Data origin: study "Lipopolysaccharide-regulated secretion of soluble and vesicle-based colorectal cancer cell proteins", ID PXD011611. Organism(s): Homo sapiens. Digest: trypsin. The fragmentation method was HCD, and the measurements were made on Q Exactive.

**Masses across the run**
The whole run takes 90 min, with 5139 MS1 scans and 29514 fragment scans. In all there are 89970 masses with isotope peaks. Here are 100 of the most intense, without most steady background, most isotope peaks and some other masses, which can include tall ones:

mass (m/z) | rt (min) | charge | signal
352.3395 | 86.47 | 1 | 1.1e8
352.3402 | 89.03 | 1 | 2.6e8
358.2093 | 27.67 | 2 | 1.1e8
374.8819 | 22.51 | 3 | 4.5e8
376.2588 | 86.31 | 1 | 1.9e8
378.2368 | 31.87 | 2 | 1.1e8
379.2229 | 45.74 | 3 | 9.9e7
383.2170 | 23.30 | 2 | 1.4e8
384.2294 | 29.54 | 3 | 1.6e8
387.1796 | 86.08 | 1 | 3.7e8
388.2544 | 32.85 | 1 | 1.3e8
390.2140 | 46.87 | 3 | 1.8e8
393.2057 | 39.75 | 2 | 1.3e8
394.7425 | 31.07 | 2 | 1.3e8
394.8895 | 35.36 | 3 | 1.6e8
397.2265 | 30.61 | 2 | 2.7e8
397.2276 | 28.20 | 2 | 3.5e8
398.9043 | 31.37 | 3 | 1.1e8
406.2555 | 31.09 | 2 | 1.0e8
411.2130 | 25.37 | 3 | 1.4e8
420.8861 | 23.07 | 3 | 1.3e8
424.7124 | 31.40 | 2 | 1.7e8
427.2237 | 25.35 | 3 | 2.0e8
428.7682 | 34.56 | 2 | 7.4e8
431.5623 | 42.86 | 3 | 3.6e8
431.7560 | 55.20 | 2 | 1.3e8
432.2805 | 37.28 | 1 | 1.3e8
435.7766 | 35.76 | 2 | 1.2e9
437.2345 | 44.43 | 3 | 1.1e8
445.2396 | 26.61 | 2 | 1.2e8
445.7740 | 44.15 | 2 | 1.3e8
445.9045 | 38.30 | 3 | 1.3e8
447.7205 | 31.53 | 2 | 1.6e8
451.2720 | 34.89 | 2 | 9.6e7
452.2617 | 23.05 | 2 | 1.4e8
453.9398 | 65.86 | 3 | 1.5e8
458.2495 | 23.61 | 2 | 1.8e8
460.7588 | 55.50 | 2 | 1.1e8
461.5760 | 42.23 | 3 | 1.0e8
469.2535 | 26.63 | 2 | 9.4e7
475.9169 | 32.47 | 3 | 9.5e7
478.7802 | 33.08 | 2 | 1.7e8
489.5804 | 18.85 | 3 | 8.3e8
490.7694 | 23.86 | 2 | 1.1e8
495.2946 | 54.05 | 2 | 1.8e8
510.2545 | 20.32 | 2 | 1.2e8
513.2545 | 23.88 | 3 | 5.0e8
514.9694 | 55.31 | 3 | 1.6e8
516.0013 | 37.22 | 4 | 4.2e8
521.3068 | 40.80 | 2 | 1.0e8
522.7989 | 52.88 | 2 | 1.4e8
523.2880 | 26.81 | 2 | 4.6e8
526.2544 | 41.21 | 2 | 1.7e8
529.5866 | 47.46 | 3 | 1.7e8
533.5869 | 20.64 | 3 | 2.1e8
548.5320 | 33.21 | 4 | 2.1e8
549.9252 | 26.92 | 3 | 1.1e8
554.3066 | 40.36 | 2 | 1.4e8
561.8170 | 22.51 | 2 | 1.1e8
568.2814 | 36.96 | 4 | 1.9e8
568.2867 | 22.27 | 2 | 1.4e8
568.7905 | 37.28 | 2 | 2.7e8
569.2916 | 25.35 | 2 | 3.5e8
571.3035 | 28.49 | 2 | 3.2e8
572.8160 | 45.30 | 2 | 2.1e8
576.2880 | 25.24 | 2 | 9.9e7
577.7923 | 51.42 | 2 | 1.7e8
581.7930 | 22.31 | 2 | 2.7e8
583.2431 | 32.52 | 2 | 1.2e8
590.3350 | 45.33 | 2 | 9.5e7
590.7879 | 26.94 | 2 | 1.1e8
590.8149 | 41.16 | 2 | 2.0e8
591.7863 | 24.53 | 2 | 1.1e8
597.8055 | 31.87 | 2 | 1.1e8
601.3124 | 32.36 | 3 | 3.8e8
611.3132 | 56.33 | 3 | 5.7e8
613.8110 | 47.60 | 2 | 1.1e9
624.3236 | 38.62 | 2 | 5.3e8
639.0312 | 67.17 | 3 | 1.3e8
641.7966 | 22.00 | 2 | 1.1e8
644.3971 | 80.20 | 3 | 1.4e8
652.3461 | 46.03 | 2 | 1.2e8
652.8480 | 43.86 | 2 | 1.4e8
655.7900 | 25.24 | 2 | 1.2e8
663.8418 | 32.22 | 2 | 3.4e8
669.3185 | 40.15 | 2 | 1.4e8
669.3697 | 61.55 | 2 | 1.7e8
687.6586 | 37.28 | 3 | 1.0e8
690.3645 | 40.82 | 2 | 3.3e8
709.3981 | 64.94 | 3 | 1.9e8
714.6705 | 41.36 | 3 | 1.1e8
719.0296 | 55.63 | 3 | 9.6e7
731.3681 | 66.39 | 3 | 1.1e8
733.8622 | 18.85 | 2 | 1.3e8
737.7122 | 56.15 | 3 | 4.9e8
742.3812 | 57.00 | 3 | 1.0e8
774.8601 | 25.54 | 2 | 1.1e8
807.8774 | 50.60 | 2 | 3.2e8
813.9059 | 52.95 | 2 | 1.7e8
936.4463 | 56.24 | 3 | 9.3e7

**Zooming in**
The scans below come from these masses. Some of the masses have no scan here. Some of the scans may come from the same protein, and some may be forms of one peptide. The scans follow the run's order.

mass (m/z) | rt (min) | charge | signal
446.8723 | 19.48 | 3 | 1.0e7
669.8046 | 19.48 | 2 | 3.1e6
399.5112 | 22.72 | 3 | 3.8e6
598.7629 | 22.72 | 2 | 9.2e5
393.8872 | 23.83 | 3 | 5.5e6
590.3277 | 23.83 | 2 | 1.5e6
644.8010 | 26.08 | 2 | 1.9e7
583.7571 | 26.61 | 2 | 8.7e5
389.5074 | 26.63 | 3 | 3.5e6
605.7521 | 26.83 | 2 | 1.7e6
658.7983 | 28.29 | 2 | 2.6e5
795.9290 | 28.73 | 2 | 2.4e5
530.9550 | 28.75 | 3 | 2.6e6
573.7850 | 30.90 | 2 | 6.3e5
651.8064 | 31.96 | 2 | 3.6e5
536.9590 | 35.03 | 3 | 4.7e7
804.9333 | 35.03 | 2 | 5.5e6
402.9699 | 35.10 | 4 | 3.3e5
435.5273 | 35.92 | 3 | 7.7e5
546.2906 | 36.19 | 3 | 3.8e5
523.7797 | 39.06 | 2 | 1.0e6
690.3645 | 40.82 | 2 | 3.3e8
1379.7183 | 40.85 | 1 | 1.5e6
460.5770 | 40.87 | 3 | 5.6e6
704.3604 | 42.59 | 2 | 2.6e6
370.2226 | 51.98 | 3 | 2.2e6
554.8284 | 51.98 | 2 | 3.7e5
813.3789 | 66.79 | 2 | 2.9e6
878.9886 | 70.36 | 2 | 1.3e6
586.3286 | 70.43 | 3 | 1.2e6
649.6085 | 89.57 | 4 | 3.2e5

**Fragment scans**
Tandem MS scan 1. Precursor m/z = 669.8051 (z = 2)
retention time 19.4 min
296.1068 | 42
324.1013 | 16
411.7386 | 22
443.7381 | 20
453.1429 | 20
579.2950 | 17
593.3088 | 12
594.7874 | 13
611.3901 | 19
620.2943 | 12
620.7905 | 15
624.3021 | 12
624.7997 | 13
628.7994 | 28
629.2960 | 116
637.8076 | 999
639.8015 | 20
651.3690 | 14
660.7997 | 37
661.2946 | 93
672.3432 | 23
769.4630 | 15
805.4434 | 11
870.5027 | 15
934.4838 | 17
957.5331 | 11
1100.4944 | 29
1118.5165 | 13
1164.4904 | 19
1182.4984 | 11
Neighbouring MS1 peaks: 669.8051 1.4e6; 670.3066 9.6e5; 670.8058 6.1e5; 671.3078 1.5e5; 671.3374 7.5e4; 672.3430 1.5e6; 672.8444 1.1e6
Likeliest peptide: C(cam)YEM(ox)ASHLRR
Confidence: 90%
Could also be: none close
Protein: Profilin-1 (PFN1, P07737)
Interpreted peaks:
296.1068 a2
324.1013 b2
411.7386 y7-CH4SO++
443.7381 y7++
453.1429 b3
637.8076 parent-CH4SO++
651.3690 y5-NH3
660.7997 parent-H2O++
661.2946 parent-NH3++
1100.4944 b9-CH4SO
1164.4904 b9

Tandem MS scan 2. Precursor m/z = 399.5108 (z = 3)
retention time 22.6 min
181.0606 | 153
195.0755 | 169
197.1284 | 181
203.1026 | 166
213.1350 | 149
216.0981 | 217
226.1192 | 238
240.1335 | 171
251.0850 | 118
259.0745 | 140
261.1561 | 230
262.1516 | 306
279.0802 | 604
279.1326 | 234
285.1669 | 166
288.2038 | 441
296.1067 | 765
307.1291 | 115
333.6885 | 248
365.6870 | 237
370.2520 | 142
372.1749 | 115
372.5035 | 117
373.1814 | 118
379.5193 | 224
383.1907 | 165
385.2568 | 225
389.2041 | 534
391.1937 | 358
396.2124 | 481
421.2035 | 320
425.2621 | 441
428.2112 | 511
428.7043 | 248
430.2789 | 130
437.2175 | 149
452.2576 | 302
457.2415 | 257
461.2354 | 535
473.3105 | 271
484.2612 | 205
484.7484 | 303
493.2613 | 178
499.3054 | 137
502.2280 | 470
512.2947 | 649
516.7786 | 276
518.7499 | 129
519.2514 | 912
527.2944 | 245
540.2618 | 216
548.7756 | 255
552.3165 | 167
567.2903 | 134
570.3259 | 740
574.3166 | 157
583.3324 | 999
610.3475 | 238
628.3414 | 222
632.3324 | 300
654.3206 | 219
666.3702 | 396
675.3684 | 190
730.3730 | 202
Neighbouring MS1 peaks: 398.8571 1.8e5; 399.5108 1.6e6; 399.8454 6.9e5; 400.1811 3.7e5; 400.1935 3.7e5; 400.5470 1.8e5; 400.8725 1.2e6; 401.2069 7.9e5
Likeliest peptide: C(cam)YE(me)M(ox)ASHLR
Confidence: 90%
Could also be: none close
Protein: Profilin-1 (PFN1, P07737)
Interpreted peaks:
213.1350 y3++
288.2038 y2
296.1067 a2
333.6885 y6-CH4SO++
365.6870 y6++
425.2621 y3
428.2112 y7-H2O++
428.7043 y7-NH3++
437.2175 y7++
512.2947 y4
518.7499 y8++
583.3324 y5
666.3702 y6-CH4SO
730.3730 y6

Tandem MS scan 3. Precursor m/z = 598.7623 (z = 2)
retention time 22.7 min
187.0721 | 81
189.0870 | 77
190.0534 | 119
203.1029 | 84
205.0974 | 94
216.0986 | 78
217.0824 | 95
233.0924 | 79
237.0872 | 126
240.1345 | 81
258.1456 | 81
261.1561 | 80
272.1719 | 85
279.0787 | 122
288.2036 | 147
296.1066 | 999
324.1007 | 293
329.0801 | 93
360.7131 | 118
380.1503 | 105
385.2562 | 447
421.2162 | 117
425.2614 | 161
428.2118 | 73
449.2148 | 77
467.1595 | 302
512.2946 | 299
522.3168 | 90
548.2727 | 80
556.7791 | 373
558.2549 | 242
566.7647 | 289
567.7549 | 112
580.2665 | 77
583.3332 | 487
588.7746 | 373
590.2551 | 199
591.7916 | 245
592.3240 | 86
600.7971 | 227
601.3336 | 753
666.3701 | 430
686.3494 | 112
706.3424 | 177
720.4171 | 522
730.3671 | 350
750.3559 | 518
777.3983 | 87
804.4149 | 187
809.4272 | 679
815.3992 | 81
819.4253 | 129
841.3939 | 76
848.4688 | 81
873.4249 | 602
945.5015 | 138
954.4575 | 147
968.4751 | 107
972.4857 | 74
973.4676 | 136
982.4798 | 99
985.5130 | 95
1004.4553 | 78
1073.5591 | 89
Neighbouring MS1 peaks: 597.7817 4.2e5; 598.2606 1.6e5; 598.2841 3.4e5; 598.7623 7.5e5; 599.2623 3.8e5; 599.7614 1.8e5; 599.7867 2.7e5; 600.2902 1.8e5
The same neutral mass as scan 2, in a different charge state and at about the same time. Recurring here: scan 2's y2, y3, y4, y5 and y6.
Likeliest peptide: C(cam)YE(me)M(ox)ASHLR
Confidence: 90%
Could also be: none close
Protein: Profilin-1 (PFN1, P07737)
Interpreted peaks:
288.2036 y2
296.1066 a2
324.1007 b2
425.2614 y3
428.2118 y7-H2O++
467.1595 b3
512.2946 y4
566.7647 parent-CH4SO++
583.3332 y5
590.2551 parent-NH3++
666.3701 y6-CH4SO
730.3671 y6
809.4272 y7-CH4SO
873.4249 y7
972.4857 y8-CH4SO

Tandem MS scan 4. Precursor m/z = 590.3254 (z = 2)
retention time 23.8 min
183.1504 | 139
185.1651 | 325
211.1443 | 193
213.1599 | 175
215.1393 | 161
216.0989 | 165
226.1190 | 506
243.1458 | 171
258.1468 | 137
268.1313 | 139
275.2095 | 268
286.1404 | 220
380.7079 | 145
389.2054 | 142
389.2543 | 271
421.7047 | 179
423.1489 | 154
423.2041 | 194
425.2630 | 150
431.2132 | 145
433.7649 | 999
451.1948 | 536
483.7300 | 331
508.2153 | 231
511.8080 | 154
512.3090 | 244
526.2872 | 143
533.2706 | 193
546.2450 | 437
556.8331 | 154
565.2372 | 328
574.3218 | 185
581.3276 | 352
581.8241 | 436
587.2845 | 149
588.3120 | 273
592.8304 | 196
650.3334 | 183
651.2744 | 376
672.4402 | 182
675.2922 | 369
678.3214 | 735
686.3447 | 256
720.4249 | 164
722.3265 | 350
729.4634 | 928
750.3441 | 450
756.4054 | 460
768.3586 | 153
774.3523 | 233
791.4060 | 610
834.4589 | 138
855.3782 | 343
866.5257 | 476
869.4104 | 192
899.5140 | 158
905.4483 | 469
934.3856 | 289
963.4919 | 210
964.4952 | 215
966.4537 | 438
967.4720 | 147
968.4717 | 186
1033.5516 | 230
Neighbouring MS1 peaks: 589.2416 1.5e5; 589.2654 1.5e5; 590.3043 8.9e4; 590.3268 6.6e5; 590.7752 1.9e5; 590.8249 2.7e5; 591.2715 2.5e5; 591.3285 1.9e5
Likeliest peptide: (fo)-EGVHGGLINKK
Confidence: 75%
Could also be: something else (25%)
Protein: Profilin-1 (PFN1, P07737), if the peptide is right
Interpreted peaks:
243.1458 NK internal
275.2095 y2
286.1404 a3
389.2543 y3
433.7649 y8++
451.1948 b4
508.2153 b5
511.8080 y10++
565.2372 b6
581.3276 parent-H2O++
581.8241 parent-H2O++ M+1
672.4402 y6
678.3214 b7
729.4634 y7
791.4060 b8
866.5257 y8
905.4483 b9
1033.5516 b10

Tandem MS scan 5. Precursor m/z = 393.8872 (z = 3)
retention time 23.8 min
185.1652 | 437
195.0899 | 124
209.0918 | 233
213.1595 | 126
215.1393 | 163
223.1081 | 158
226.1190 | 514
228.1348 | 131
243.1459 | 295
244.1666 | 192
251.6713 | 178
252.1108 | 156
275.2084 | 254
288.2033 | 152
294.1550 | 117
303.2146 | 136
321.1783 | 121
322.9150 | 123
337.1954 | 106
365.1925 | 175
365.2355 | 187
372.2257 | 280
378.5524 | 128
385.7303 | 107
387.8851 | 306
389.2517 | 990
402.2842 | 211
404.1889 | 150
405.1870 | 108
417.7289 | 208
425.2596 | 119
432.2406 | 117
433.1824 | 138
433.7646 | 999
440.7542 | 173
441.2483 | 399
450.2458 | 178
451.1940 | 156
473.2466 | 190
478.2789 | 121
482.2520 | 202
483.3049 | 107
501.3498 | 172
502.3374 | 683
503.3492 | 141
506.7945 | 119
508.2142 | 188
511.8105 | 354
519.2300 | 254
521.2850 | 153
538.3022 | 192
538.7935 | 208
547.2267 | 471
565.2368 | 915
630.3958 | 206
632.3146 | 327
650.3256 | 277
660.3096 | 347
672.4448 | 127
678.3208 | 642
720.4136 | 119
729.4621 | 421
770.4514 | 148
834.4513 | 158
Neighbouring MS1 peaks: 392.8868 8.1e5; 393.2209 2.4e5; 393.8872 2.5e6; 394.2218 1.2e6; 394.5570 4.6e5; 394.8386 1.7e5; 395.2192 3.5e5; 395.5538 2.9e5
Likeliest peptide: (fo)-EGVHGGLINKK
Confidence: 90%
Could also be: none close
Protein: Profilin-1 (PFN1, P07737)
Interpreted peaks:
195.0899 HG internal
228.1348 IN internal
243.1459 NK internal
251.6713 y4++
252.1108 HGG internal
275.2084 y2
294.1550 GVH internal
365.1925 HGGL internal
365.2355 y7++
372.2257 y3-NH3
387.8851 parent-H2O+++
389.2517 y3
433.1824 b4-H2O
433.7646 y8++
451.1940 b4
502.3374 y4
508.2142 b5
511.8105 y10++
547.2267 b6-H2O
565.2368 b6
650.3256 a7
660.3096 b7-H2O
672.4448 y6
678.3208 b7
729.4621 y7

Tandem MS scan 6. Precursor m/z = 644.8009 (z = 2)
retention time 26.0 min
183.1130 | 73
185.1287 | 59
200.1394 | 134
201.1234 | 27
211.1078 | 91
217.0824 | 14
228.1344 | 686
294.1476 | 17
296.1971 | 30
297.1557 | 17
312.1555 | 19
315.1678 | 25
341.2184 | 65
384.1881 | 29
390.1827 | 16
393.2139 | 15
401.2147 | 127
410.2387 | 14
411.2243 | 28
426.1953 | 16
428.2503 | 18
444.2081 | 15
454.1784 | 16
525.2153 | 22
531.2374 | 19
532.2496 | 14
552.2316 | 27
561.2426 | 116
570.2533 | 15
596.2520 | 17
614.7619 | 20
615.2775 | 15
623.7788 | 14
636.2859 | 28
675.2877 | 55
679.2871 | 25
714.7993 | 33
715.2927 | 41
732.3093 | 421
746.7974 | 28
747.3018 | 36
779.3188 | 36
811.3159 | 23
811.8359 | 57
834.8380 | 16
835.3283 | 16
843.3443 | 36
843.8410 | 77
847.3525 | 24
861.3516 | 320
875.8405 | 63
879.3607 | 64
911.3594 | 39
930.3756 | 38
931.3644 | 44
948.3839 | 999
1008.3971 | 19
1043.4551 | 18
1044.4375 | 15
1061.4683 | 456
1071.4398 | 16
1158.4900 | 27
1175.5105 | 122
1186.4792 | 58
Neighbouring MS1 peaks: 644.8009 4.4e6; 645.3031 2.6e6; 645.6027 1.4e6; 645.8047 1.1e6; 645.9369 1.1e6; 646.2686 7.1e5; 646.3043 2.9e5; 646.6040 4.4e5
Likeliest peptide: INISEGNC(cam)PER
Confidence: 99%
Could also be: none close
Protein: Poly(rC)-binding protein 1 (PCBP1, Q15365) (or a close relative)
Interpreted peaks:
183.1130 IS-H2O internal
200.1394 a2
201.1234 IS internal
211.1078 b2-NH3
217.0824 SE internal
228.1344 b2
297.1557 NIS-H2O internal
315.1678 NIS internal
341.2184 b3
384.1881 y3-NH3
401.2147 y3
410.2387 b4-H2O
411.2243 b4-NH3
428.2503 b4
444.2081 NISE internal
531.2374 y9++
561.2426 y4
636.2859 parent-NH3++
675.2877 y5
732.3093 y6
843.3443 y7-H2O
861.3516 y7
930.3756 y8-H2O
931.3644 y8-NH3
948.3839 y8
1043.4551 y9-H2O
1044.4375 y9-NH3
1061.4683 y9
1158.4900 y10-NH3
1175.5105 y10

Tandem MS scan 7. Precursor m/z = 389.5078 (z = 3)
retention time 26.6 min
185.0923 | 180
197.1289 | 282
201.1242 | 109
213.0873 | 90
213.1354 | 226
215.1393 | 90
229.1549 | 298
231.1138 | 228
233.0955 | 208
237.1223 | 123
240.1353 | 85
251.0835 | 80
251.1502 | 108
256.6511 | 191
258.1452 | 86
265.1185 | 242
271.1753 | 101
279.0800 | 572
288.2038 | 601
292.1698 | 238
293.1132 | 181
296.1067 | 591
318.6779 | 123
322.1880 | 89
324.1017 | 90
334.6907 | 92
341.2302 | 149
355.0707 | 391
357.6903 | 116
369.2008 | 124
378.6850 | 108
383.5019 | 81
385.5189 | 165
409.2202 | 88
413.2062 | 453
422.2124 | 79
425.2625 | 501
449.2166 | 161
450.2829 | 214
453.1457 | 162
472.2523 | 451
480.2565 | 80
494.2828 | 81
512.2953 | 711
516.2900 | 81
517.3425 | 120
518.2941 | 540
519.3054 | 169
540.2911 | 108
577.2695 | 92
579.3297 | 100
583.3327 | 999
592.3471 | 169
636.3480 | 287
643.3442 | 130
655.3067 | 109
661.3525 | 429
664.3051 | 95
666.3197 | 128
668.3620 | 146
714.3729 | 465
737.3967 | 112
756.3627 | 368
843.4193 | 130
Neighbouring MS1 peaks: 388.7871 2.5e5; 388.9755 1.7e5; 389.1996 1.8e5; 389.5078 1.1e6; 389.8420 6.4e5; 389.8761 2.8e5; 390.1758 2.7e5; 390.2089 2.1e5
Relative to scan 3, this peptide measures about 30.01 Da lighter. Shared peaks include that scan's b2, y2, y3, y4 and y5. Shifted by that mass: scan 3's y7 to 843.4193.
Likeliest peptide: C(cam)YEMASHLR
Confidence: 99%
Could also be: none close
Protein: Profilin-1 (PFN1, P07737)
Interpreted peaks:
213.1354 y3++
251.1502 HL internal
256.6511 y4++
265.1185 YE-CO internal
271.1753 y2-NH3
288.2038 y2
292.1698 y5++
293.1132 YE internal
296.1067 a2
324.1017 b2
357.6903 y6++
383.5019 parent-H2O+++
409.2202 ASHL internal
413.2062 y7-H2O++
422.2124 y7++
425.2625 y3
453.1457 b3
494.2828 y4-H2O
512.2953 y4
583.3327 y5
714.3729 y6
843.4193 y7

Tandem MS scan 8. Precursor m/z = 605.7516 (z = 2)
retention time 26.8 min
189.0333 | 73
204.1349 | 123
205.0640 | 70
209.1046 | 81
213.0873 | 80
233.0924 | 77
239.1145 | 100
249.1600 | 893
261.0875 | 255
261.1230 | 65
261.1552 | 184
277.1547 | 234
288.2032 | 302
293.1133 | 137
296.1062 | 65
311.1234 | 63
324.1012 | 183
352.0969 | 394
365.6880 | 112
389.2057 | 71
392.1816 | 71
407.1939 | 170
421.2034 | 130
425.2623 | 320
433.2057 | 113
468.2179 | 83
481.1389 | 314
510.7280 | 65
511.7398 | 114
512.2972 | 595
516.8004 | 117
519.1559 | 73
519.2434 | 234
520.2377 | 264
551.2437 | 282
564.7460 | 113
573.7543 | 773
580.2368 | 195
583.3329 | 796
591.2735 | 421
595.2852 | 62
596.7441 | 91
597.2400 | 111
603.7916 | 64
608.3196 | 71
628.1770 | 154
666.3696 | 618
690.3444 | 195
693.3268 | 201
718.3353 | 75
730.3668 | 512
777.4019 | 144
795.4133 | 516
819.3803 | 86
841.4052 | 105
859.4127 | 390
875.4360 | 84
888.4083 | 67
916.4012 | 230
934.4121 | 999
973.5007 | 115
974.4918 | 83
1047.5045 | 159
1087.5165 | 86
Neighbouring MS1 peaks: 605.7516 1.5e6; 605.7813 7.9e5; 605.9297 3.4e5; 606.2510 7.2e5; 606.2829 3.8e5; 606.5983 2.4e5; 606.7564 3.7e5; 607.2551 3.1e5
Against scan 2, the neutral mass is about 13.98 Da heavier. The peaks in common include scan 2's y2, y3, y4, y5, y6 and y6++.
Likeliest peptide: (fo)-C(cam)YEM(ox)ASHLR
Confidence: 90%
Could also be: none close
Protein: Profilin-1 (PFN1, P07737)
Interpreted peaks:
189.0333 b1
288.2032 y2
324.1012 a2
352.0969 b2
365.6880 y6++
421.2034 y7-H2O++
425.2623 y3
481.1389 b3
511.7398 y8++
512.2972 y4
573.7543 parent-CH4SO++
583.3329 y5
596.7441 parent-H2O++
597.2400 parent-NH3++
628.1770 b4
666.3696 y6-CH4SO
730.3668 y6
795.4133 y7-CH4SO
841.4052 y7-H2O
859.4127 y7

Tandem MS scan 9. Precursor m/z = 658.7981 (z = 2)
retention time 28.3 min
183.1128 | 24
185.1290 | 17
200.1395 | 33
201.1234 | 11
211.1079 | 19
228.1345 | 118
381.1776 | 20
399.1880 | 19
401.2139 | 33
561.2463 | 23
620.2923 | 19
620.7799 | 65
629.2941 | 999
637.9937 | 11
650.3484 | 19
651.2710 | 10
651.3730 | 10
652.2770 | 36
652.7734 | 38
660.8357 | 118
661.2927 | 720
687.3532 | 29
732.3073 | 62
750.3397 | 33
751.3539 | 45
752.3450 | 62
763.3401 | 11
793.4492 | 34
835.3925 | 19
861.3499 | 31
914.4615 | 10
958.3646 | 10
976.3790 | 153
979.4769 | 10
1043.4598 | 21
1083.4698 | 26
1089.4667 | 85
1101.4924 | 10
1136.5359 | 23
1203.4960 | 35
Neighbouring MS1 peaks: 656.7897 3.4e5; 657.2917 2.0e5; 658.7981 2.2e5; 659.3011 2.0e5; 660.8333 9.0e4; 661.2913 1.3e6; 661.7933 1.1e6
Relative to scan 6, the neutral mass is about 27.99 Da heavier. Shared peaks include that scan's b2, y3, y4, y6 and y7. Shifted by that mass: that scan's y8 to 976.3790, y9 to 1089.4667, y10 to 1203.4960.
Likeliest peptide: INIS(fo)EGNC(cam)PER
Confidence: 90%
Could also be: none close
Protein: Poly(rC)-binding protein 1 (PCBP1, Q15365) (or a close relative)
Interpreted peaks:
200.1395 a2
211.1079 b2-NH3
228.1345 b2
401.2139 y3
561.2463 y4
732.3073 y6
861.3499 y7
958.3646 y8-H2O
976.3790 y8
1089.4667 y9
1203.4960 y10

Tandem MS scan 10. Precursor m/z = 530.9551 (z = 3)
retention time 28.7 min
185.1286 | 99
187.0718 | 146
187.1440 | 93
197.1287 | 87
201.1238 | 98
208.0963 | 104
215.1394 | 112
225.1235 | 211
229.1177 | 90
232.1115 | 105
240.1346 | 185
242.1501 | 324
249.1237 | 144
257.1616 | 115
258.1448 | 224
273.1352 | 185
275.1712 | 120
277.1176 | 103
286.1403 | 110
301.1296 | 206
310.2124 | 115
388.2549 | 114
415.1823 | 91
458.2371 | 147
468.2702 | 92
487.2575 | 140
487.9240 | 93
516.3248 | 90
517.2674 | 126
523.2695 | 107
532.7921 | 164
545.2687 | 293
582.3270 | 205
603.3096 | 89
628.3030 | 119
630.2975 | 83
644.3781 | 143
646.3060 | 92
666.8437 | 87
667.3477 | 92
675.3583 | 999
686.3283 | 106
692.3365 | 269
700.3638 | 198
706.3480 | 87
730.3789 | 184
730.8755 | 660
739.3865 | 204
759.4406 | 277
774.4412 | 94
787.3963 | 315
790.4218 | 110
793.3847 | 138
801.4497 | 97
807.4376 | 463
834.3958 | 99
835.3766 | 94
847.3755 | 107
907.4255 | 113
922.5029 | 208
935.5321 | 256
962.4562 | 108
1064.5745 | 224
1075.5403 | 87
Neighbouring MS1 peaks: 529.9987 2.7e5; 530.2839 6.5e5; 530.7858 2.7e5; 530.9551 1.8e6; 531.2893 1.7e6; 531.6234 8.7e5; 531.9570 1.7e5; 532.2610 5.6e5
Likeliest peptide: LQGEVEKYQQLQK
Confidence: 99%
Could also be: none close
Protein: Prefoldin subunit 6 (PFDN6, O15212)
Interpreted peaks:
187.0718 GE internal
201.1238 EV-CO internal
225.1235 b2-NH3
229.1177 EV internal
242.1501 b2
257.1616 y2-H2O
258.1448 y2-NH3
275.1712 y2
286.1403 GEV internal
388.2549 y3
415.1823 GEVE internal
468.2702 y7++
532.7921 y8++
582.3270 y9++
644.3781 y5
666.8437 y11-NH3++
667.3477 y11-NH3++ M+1
675.3583 y11++
730.3789 y12-H2O++
730.8755 y12-NH3++
739.3865 y12++
807.4376 y6
935.5321 y7
1064.5745 y8
1075.5403 b9

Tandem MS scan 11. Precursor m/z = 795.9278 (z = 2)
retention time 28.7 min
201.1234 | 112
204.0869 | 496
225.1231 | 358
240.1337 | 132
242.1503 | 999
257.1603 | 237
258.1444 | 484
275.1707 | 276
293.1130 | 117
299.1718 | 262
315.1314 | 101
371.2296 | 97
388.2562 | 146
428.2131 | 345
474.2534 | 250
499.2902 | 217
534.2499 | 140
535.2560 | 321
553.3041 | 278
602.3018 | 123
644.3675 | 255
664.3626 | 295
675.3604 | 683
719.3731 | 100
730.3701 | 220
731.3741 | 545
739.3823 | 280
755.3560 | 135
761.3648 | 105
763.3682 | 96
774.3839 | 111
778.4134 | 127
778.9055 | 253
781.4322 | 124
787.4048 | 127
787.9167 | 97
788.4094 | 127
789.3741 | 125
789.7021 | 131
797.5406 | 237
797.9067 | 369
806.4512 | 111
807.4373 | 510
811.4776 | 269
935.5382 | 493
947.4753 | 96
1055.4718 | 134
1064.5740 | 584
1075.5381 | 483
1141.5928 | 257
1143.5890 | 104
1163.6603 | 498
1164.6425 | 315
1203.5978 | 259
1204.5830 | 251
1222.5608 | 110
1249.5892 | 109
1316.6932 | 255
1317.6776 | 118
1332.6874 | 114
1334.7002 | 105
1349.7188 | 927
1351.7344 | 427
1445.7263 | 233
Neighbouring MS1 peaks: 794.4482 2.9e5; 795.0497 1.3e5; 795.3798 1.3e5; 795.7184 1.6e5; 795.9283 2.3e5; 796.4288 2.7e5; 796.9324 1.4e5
The same neutral mass as scan 10, at another charge and at about the same time. Shared peaks include scan 10's y2, y3, y5, y6, y7, y8, y11++ and y12++.
Likeliest peptide: LQGEVEKYQQLQK
Confidence: 99%
Could also be: none close
Protein: Prefoldin subunit 6 (PFDN6, O15212)
Interpreted peaks:
225.1231 b2-NH3
242.1503 b2
257.1603 y2-H2O
258.1444 y2-NH3
275.1707 y2
299.1718 b3
315.1314 QGE internal
371.2296 y3-NH3
388.2562 y3
428.2131 b4
474.2534 b8++
499.2902 y4-NH3
602.3018 b10++
644.3675 y5
675.3604 y11++
730.3701 y12-H2O++
739.3823 y12++
787.4048 parent-NH3++
807.4373 y6
935.5382 y7
947.4753 b8
1064.5740 y8
1075.5381 b9
1163.6603 y9
1203.5978 b10
1316.6932 b11
1332.6874 y11-NH3
1349.7188 y11

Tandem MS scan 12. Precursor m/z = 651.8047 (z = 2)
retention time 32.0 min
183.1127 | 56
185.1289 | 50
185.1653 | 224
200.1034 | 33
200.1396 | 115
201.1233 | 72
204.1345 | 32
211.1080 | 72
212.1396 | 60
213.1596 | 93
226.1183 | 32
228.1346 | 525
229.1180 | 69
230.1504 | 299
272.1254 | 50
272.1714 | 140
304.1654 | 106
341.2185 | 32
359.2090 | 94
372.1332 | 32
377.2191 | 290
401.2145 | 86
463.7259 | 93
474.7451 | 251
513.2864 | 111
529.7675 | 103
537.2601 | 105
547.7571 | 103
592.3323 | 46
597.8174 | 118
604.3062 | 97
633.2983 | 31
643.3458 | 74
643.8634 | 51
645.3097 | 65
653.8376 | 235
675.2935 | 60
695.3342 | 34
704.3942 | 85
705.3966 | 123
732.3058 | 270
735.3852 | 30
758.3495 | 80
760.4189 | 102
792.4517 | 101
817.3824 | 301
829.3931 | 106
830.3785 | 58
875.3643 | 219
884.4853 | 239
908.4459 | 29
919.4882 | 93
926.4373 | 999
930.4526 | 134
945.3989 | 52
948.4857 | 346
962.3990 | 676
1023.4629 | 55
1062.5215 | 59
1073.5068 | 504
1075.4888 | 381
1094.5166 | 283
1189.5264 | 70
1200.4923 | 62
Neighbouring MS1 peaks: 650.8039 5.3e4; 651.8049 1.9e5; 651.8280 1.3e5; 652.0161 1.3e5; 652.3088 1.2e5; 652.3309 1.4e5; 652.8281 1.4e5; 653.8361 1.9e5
Against scan 6, this peptide measures about 14.01 Da heavier. The peaks in common include that scan's b2, b3, y3, y5 and y6. Moved by the same mass: that scan's y7 to 875.3643, y8 to 962.3990, y9 to 1075.4888, y10 to 1189.5264.
Likeliest peptide: INISE(me)GNC(cam)PER
Confidence: 90%
Could also be: none close
Protein: Poly(rC)-binding protein 1 (PCBP1, Q15365) (or a close relative)
Interpreted peaks:
200.1396 a2
211.1080 b2-NH3
228.1346 b2
304.1654 y2
341.2185 b3
372.1332 NC(cam)P internal
401.2145 y3
675.2935 y5
732.3058 y6
875.3643 y7
962.3990 y8
1075.4888 y9
1189.5264 y10

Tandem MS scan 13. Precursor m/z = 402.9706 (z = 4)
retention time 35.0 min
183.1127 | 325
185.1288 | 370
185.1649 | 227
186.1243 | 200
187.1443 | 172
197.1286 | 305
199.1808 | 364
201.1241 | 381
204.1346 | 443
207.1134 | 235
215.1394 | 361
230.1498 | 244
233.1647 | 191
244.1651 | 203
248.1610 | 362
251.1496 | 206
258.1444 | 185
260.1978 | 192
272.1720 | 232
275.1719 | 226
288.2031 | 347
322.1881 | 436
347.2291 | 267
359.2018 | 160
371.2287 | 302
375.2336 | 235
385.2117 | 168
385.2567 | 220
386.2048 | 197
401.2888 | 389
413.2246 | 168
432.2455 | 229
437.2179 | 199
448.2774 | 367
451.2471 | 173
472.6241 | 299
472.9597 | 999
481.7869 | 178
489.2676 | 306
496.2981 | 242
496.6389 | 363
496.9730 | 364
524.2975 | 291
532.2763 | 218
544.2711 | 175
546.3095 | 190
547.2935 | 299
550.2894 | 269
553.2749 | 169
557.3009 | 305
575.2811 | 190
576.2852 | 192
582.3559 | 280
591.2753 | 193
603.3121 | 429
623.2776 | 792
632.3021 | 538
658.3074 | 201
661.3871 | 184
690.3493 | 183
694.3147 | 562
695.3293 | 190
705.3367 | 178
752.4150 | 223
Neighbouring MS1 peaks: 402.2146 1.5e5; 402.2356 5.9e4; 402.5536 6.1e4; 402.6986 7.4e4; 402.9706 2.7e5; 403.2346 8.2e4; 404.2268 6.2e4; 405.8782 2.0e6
Likeliest peptide: TKSTGGAPTFNVTVTK
Confidence: 90%
Could also be: none close
Protein: Profilin-1 (PFN1, P07737)
Interpreted peaks:
230.1498 b2
248.1610 y2
322.1881 y6-H2O++
347.2291 y3
448.2774 y4
532.2763 b6
603.3121 b7
661.3871 y6

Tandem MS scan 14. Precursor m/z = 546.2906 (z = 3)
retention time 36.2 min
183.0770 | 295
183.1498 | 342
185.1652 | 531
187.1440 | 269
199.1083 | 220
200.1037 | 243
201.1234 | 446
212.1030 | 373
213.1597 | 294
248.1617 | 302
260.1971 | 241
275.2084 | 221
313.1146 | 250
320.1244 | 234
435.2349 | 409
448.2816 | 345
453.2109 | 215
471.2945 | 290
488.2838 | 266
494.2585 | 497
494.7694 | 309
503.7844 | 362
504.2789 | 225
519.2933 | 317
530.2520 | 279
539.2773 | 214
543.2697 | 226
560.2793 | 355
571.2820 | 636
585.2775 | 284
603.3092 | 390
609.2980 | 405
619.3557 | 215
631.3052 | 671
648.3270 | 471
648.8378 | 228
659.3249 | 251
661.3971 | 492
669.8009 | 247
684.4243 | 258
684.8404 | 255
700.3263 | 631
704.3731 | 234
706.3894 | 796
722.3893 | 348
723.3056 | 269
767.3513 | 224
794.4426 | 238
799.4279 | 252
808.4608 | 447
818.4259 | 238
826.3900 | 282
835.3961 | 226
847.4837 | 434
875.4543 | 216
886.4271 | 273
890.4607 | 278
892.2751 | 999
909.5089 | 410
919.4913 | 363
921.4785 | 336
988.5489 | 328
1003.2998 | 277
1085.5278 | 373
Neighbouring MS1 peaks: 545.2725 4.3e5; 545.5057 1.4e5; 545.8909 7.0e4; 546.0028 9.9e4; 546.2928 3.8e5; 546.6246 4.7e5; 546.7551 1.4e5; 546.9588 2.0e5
Likeliest peptide: TKS(fo)TGGAPTFNVTVTK
Confidence: 15%
Could also be: (fo)-TKSTGGAPTFNVTVTK (10%); TKST(fo)GGAPTFNVTVTK (5%); T(fo)KSTGGAPTFNVTVTK (5%); something else (65%)
Protein: Profilin-1 (PFN1, P07737), if the peptide is right
Interpreted peaks (top candidate):
248.1617 y2
448.2816 y4
503.7844 y9++
560.2793 b6
603.3092 a7
631.3052 b7
661.3971 y6
704.3731 y14++
808.4608 y7
909.5089 y8
988.5489 y9-H2O

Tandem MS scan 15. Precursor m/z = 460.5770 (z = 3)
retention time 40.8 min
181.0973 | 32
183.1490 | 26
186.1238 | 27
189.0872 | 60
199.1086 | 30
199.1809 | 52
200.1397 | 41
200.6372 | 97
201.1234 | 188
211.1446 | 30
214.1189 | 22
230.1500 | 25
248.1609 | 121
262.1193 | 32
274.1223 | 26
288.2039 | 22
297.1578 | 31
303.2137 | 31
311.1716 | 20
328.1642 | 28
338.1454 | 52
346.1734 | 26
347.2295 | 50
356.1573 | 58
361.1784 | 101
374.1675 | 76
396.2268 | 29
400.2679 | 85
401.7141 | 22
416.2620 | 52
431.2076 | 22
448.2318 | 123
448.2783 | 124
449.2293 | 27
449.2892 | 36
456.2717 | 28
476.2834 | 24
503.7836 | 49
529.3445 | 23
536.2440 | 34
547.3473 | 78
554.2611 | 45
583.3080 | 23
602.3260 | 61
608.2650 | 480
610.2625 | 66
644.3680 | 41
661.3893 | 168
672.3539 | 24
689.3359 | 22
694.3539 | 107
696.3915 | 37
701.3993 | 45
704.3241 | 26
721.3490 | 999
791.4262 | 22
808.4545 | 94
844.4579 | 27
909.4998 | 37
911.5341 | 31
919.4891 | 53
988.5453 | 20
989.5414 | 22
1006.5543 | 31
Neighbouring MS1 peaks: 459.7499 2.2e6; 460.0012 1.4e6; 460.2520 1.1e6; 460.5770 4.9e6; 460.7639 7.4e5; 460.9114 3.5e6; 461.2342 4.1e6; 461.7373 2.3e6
Against scan 13, the neutral mass is about 229.14 Da lighter. Shared peaks include scan 13's y2, y3, y4 and y6. Shifted by that mass: scan 13's b7 to 374.1675 (b5 here).
Likeliest peptide: STGGAPTFNVTVTK
Confidence: 99%
Could also be: none close
Protein: Profilin-1 (PFN1, P07737)
Interpreted peaks:
189.0872 b2
230.1500 y2-H2O
248.1609 y2
346.1734 a5
347.2295 y3
356.1573 b5-H2O
374.1675 b5
448.2783 y4
503.7836 y9++
547.3473 y5
554.2611 b7-H2O
644.3680 y6-NH3
661.3893 y6
791.4262 y7-NH3
808.4545 y7
909.4998 y8
988.5453 y9-H2O
989.5414 y9-NH3
1006.5543 y9

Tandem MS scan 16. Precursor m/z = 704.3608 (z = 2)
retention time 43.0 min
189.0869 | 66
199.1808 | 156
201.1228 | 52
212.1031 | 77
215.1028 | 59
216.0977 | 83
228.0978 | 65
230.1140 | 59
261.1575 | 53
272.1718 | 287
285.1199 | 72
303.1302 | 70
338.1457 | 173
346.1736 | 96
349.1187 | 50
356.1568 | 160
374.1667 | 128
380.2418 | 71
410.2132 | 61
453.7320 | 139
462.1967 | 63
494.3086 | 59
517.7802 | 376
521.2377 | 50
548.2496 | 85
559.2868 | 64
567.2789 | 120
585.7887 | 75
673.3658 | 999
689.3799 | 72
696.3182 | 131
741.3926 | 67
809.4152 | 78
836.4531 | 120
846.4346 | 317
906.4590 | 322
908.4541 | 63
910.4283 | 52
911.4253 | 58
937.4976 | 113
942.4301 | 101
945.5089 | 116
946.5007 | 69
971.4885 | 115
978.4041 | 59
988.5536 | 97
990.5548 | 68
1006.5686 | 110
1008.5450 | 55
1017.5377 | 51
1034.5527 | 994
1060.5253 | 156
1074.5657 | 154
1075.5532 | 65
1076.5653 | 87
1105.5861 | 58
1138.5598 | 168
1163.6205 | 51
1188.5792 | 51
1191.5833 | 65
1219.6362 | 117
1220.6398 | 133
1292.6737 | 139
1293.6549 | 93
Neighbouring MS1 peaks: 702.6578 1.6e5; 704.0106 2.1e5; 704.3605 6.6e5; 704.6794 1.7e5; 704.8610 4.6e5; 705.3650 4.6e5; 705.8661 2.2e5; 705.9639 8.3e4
Likeliest peptide: STGGAPTFNVTVT(fo)K
Confidence: 20%
Could also be: STGGAPTFNVT(fo)VTK (20%); something else (60%)
Protein: Profilin-1 (PFN1, P07737), if the peptide is right
Interpreted peaks (top candidate):
189.0869 b2
216.0977 TGG internal
228.0978 b3-H2O
285.1199 b4-H2O
303.1302 b4
346.1736 a5
356.1568 b5-H2O
374.1667 b5
410.2132 y7-NH3++
517.7802 y9++
559.2868 PTFNV internal
689.3799 y6
836.4531 y7
937.4976 y8
1034.5527 y9
1105.5861 y10
1219.6362 y12
1220.6398 y12 M+1

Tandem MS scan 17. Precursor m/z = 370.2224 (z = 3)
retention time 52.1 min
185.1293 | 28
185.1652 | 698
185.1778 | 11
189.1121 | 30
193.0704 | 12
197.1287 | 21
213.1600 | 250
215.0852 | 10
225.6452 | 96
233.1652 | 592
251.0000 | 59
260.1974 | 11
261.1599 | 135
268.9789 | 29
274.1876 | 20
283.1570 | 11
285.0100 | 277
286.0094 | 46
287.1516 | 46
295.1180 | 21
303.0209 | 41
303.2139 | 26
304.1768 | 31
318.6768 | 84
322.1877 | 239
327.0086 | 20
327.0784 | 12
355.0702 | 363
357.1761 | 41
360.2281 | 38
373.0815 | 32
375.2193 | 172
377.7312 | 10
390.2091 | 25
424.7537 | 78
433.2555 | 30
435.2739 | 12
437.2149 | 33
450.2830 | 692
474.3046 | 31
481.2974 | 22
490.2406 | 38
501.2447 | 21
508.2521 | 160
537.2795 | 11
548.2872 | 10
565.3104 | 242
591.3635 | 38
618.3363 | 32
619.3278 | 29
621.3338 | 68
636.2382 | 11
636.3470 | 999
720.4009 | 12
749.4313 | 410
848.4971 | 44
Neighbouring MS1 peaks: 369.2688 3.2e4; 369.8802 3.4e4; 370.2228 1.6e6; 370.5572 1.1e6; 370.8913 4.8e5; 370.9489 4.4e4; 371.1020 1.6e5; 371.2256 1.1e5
Likeliest peptide: FIVIADFRK
Confidence: 99%
Could also be: none close
Protein: Ribose-5-phosphate isomerase (RPIA, P49247)
Interpreted peaks:
185.1293 IA internal
185.1652 IV-CO internal
213.1600 IV internal
225.6452 y3++
233.1652 a2
261.1599 b2
283.1570 y4++
303.2139 y2
304.1768 FR internal
318.6768 y5++
360.2281 b3
375.2193 y6++
424.7537 y7++
433.2555 y3-NH3
450.2830 y3
481.2974 y8++
490.2406 ADFR internal
548.2872 y4-NH3
565.3104 y4
618.3363 y5-H2O
636.3470 y5
749.4313 y6
848.4971 y7

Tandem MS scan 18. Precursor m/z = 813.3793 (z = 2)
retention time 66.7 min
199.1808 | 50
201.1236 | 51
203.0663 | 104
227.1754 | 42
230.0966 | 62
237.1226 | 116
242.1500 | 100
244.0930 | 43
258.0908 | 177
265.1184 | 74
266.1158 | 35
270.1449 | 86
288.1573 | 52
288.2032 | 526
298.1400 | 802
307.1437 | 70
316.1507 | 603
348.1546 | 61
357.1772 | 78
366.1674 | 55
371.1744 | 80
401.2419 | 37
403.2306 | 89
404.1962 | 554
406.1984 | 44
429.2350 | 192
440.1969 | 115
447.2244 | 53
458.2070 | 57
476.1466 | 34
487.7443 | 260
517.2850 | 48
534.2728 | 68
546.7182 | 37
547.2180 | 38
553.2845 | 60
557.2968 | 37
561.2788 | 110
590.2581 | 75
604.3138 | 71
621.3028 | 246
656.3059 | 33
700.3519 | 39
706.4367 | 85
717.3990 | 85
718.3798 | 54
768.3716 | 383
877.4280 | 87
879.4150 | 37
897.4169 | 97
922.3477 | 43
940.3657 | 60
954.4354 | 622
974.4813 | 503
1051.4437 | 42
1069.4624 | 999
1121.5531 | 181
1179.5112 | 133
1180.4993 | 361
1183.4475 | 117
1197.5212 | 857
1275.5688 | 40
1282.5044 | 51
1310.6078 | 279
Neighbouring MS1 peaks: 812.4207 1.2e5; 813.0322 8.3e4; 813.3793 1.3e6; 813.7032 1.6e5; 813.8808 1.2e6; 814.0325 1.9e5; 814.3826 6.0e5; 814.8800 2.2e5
Likeliest peptide: DSLLQDGEFSMDLR
Confidence: 99%
Could also be: none close
Protein: Profilin-1 (PFN1, P07737)
Interpreted peaks:
199.1808 LL-CO internal
201.1236 SL internal
203.0663 b2
227.1754 LL internal
242.1500 LQ internal
244.0930 QD internal
288.1573 a3
288.2032 y2
298.1400 b3-H2O
316.1507 b3
357.1772 LQD internal
401.2419 a4
403.2306 y3
429.2350 b4
534.2728 y4
557.2968 b5
590.2581 y10-H2O++
621.3028 y5
768.3716 y6
897.4169 y7
954.4354 y8
1051.4437 y9-H2O
1069.4624 y9
1179.5112 y10-H2O
1180.4993 y10-NH3
1197.5212 y10
1310.6078 y11

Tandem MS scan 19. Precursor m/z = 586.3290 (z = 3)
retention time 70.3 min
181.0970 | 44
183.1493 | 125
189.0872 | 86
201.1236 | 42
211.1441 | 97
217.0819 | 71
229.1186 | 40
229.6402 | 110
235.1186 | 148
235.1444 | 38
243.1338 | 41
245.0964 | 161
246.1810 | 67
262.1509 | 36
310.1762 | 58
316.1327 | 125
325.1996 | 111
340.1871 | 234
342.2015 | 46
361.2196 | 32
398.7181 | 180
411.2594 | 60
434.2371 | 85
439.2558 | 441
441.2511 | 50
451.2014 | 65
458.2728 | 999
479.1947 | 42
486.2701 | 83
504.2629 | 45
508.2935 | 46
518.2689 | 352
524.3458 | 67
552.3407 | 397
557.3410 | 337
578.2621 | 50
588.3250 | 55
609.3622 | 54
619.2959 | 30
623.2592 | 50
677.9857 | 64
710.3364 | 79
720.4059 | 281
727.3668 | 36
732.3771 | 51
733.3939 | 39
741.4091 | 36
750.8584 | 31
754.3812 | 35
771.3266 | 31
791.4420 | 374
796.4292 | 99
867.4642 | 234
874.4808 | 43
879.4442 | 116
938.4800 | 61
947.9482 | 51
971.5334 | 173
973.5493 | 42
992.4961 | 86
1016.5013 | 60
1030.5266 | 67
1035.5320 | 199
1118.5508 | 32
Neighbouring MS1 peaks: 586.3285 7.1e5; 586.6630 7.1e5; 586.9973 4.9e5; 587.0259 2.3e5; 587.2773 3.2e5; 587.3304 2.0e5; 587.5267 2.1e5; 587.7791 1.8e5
Likeliest peptide: GIPIEVIPM(ox)AYVPVSR
Confidence: 99%
Could also be: none close
Protein: Ribose-5-phosphate isomerase (RPIA, P49247)
Interpreted peaks:
229.6402 y4++
262.1509 y2
316.1327 PM(ox)A internal
340.1871 PIE internal
342.2015 IEV internal
361.2196 y3
439.2558 PIEV internal
441.2511 y4-NH3
458.2728 y4
479.1947 PM(ox)AY internal
486.2701 y9-CH4SO++
518.2689 y9++
552.3407 PIEVI internal
557.3410 y5
578.2621 PM(ox)AYV internal
609.3622 b6
720.4059 y6
791.4420 y7
874.4808 y8-CH4SO
938.4800 y8
971.5334 y9-CH4SO
1035.5320 y9
Another precursor seems to contribute: TDPHLC(cam)DFLETHFLDEEVK, charge 4, m/z 587.02; its peaks: b2 217.0819, y2 246.1810, y5 619.2959, y6 732.3771, y7 879.4442, y8 1016.5013

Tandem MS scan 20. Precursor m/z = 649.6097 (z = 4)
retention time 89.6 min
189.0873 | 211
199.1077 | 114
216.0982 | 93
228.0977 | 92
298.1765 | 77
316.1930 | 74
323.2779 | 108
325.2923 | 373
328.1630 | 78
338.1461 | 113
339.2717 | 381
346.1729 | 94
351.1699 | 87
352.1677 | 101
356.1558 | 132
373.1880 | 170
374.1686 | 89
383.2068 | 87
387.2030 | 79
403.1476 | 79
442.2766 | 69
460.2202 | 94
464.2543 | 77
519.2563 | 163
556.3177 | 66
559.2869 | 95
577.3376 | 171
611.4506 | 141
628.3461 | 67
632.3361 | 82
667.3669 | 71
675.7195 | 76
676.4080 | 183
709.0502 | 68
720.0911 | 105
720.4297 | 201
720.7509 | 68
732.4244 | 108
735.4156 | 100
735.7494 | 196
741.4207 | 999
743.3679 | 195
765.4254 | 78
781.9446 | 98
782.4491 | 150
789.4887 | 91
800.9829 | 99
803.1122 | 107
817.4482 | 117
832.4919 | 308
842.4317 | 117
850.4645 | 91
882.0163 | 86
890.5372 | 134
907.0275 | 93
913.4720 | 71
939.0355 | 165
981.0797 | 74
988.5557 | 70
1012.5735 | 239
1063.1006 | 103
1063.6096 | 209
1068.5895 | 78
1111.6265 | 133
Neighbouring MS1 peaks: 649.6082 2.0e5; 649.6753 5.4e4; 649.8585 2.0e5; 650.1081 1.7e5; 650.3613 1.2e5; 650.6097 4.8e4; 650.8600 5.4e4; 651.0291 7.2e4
Against scan 15, this peptide measures about 1215.70 Da heavier. Shared peaks include scan 15's b2 and b5. Moved by the same mass, divided by the ion's charge: that scan's y9++ to 1111.6265 (y20++ here).
Likeliest peptide: STGGAPTFNVTVTKTDKTLVLLM(ox)GK
Confidence: 99%
Could also be: none close
Protein: Profilin-1 (PFN1, P07737)
Interpreted peaks:
189.0873 b2
199.1077 PT internal
216.0982 TGG internal
228.0977 b3-H2O
346.1729 a5
351.1699 y3
356.1558 b5-H2O
374.1686 b5
460.2202 PTFN internal
464.2543 y4
559.2869 PTFNV internal
577.3376 y5
676.4080 y6
732.4244 y13++
741.4207 y20+++
789.4887 y7
803.1122 y23+++
832.4919 y15++
882.0163 y16++
890.5372 y8
939.0355 y17++
1012.5735 y18++
1063.1006 y19++
1063.6096 y19++ M+1
1111.6265 y20++

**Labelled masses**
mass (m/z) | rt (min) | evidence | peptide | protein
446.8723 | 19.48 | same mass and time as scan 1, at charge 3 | C(cam)YEM(ox)ASHLRR | PFN1
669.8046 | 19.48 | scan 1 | C(cam)YEM(ox)ASHLRR | PFN1
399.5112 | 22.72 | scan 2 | C(cam)YE(me)M(ox)ASHLR | PFN1
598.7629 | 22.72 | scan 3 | C(cam)YE(me)M(ox)ASHLR | PFN1
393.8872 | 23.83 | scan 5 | (fo)-EGVHGGLINKK | PFN1
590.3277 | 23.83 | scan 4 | (fo)-EGVHGGLINKK (uncertain) | PFN1, if the peptide is right
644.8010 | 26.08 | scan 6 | INISEGNC(cam)PER | PCBP1 (or a close relative)
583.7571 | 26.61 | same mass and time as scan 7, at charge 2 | C(cam)YEMASHLR | PFN1
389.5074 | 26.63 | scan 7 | C(cam)YEMASHLR | PFN1
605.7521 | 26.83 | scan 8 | (fo)-C(cam)YEM(ox)ASHLR | PFN1
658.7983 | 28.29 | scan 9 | INIS(fo)EGNC(cam)PER | PCBP1 (or a close relative)
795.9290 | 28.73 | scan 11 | LQGEVEKYQQLQK | PFDN6
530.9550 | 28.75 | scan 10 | LQGEVEKYQQLQK | PFDN6
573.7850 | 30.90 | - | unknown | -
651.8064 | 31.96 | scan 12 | INISE(me)GNC(cam)PER | PCBP1 (or a close relative)
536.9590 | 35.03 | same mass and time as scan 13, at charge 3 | TKSTGGAPTFNVTVTK | PFN1
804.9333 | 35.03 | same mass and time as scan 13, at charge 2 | TKSTGGAPTFNVTVTK | PFN1
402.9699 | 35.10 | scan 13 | TKSTGGAPTFNVTVTK | PFN1
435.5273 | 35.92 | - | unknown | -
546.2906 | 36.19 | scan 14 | TKS(fo)TGGAPTFNVTVTK (only a guess) | PFN1, if the peptide is right
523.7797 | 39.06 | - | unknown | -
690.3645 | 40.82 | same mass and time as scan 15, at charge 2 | STGGAPTFNVTVTK | PFN1
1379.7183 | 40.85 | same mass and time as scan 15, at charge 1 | STGGAPTFNVTVTK | PFN1
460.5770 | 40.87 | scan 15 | STGGAPTFNVTVTK | PFN1
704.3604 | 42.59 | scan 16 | STGGAPTFNVTVT(fo)K (only a guess) | PFN1, if the peptide is right
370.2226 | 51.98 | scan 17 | FIVIADFRK | RPIA
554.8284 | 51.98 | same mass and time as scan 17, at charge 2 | FIVIADFRK | RPIA
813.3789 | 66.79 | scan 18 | DSLLQDGEFSMDLR | PFN1
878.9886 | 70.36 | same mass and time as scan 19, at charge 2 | GIPIEVIPM(ox)AYVPVSR | RPIA
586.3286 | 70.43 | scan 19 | GIPIEVIPM(ox)AYVPVSR | RPIA
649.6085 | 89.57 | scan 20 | STGGAPTFNVTVTKTDKTLVLLM(ox)GK | PFN1

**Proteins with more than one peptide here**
- Scans 1, 2, 3, 5, 7, 8, 13, 15, 18 and 20: 7 peptides of Profilin-1 (PFN1, P07737). These scans cover residues 76-137 of its 140 residues. Scans 4, 14 and 16 may belong here too.
- Scans 17 and 19: 2 peptides of Ribose-5-phosphate isomerase (RPIA, P49247). These scans cover residues 192-200 and 212-227 of its 311 residues.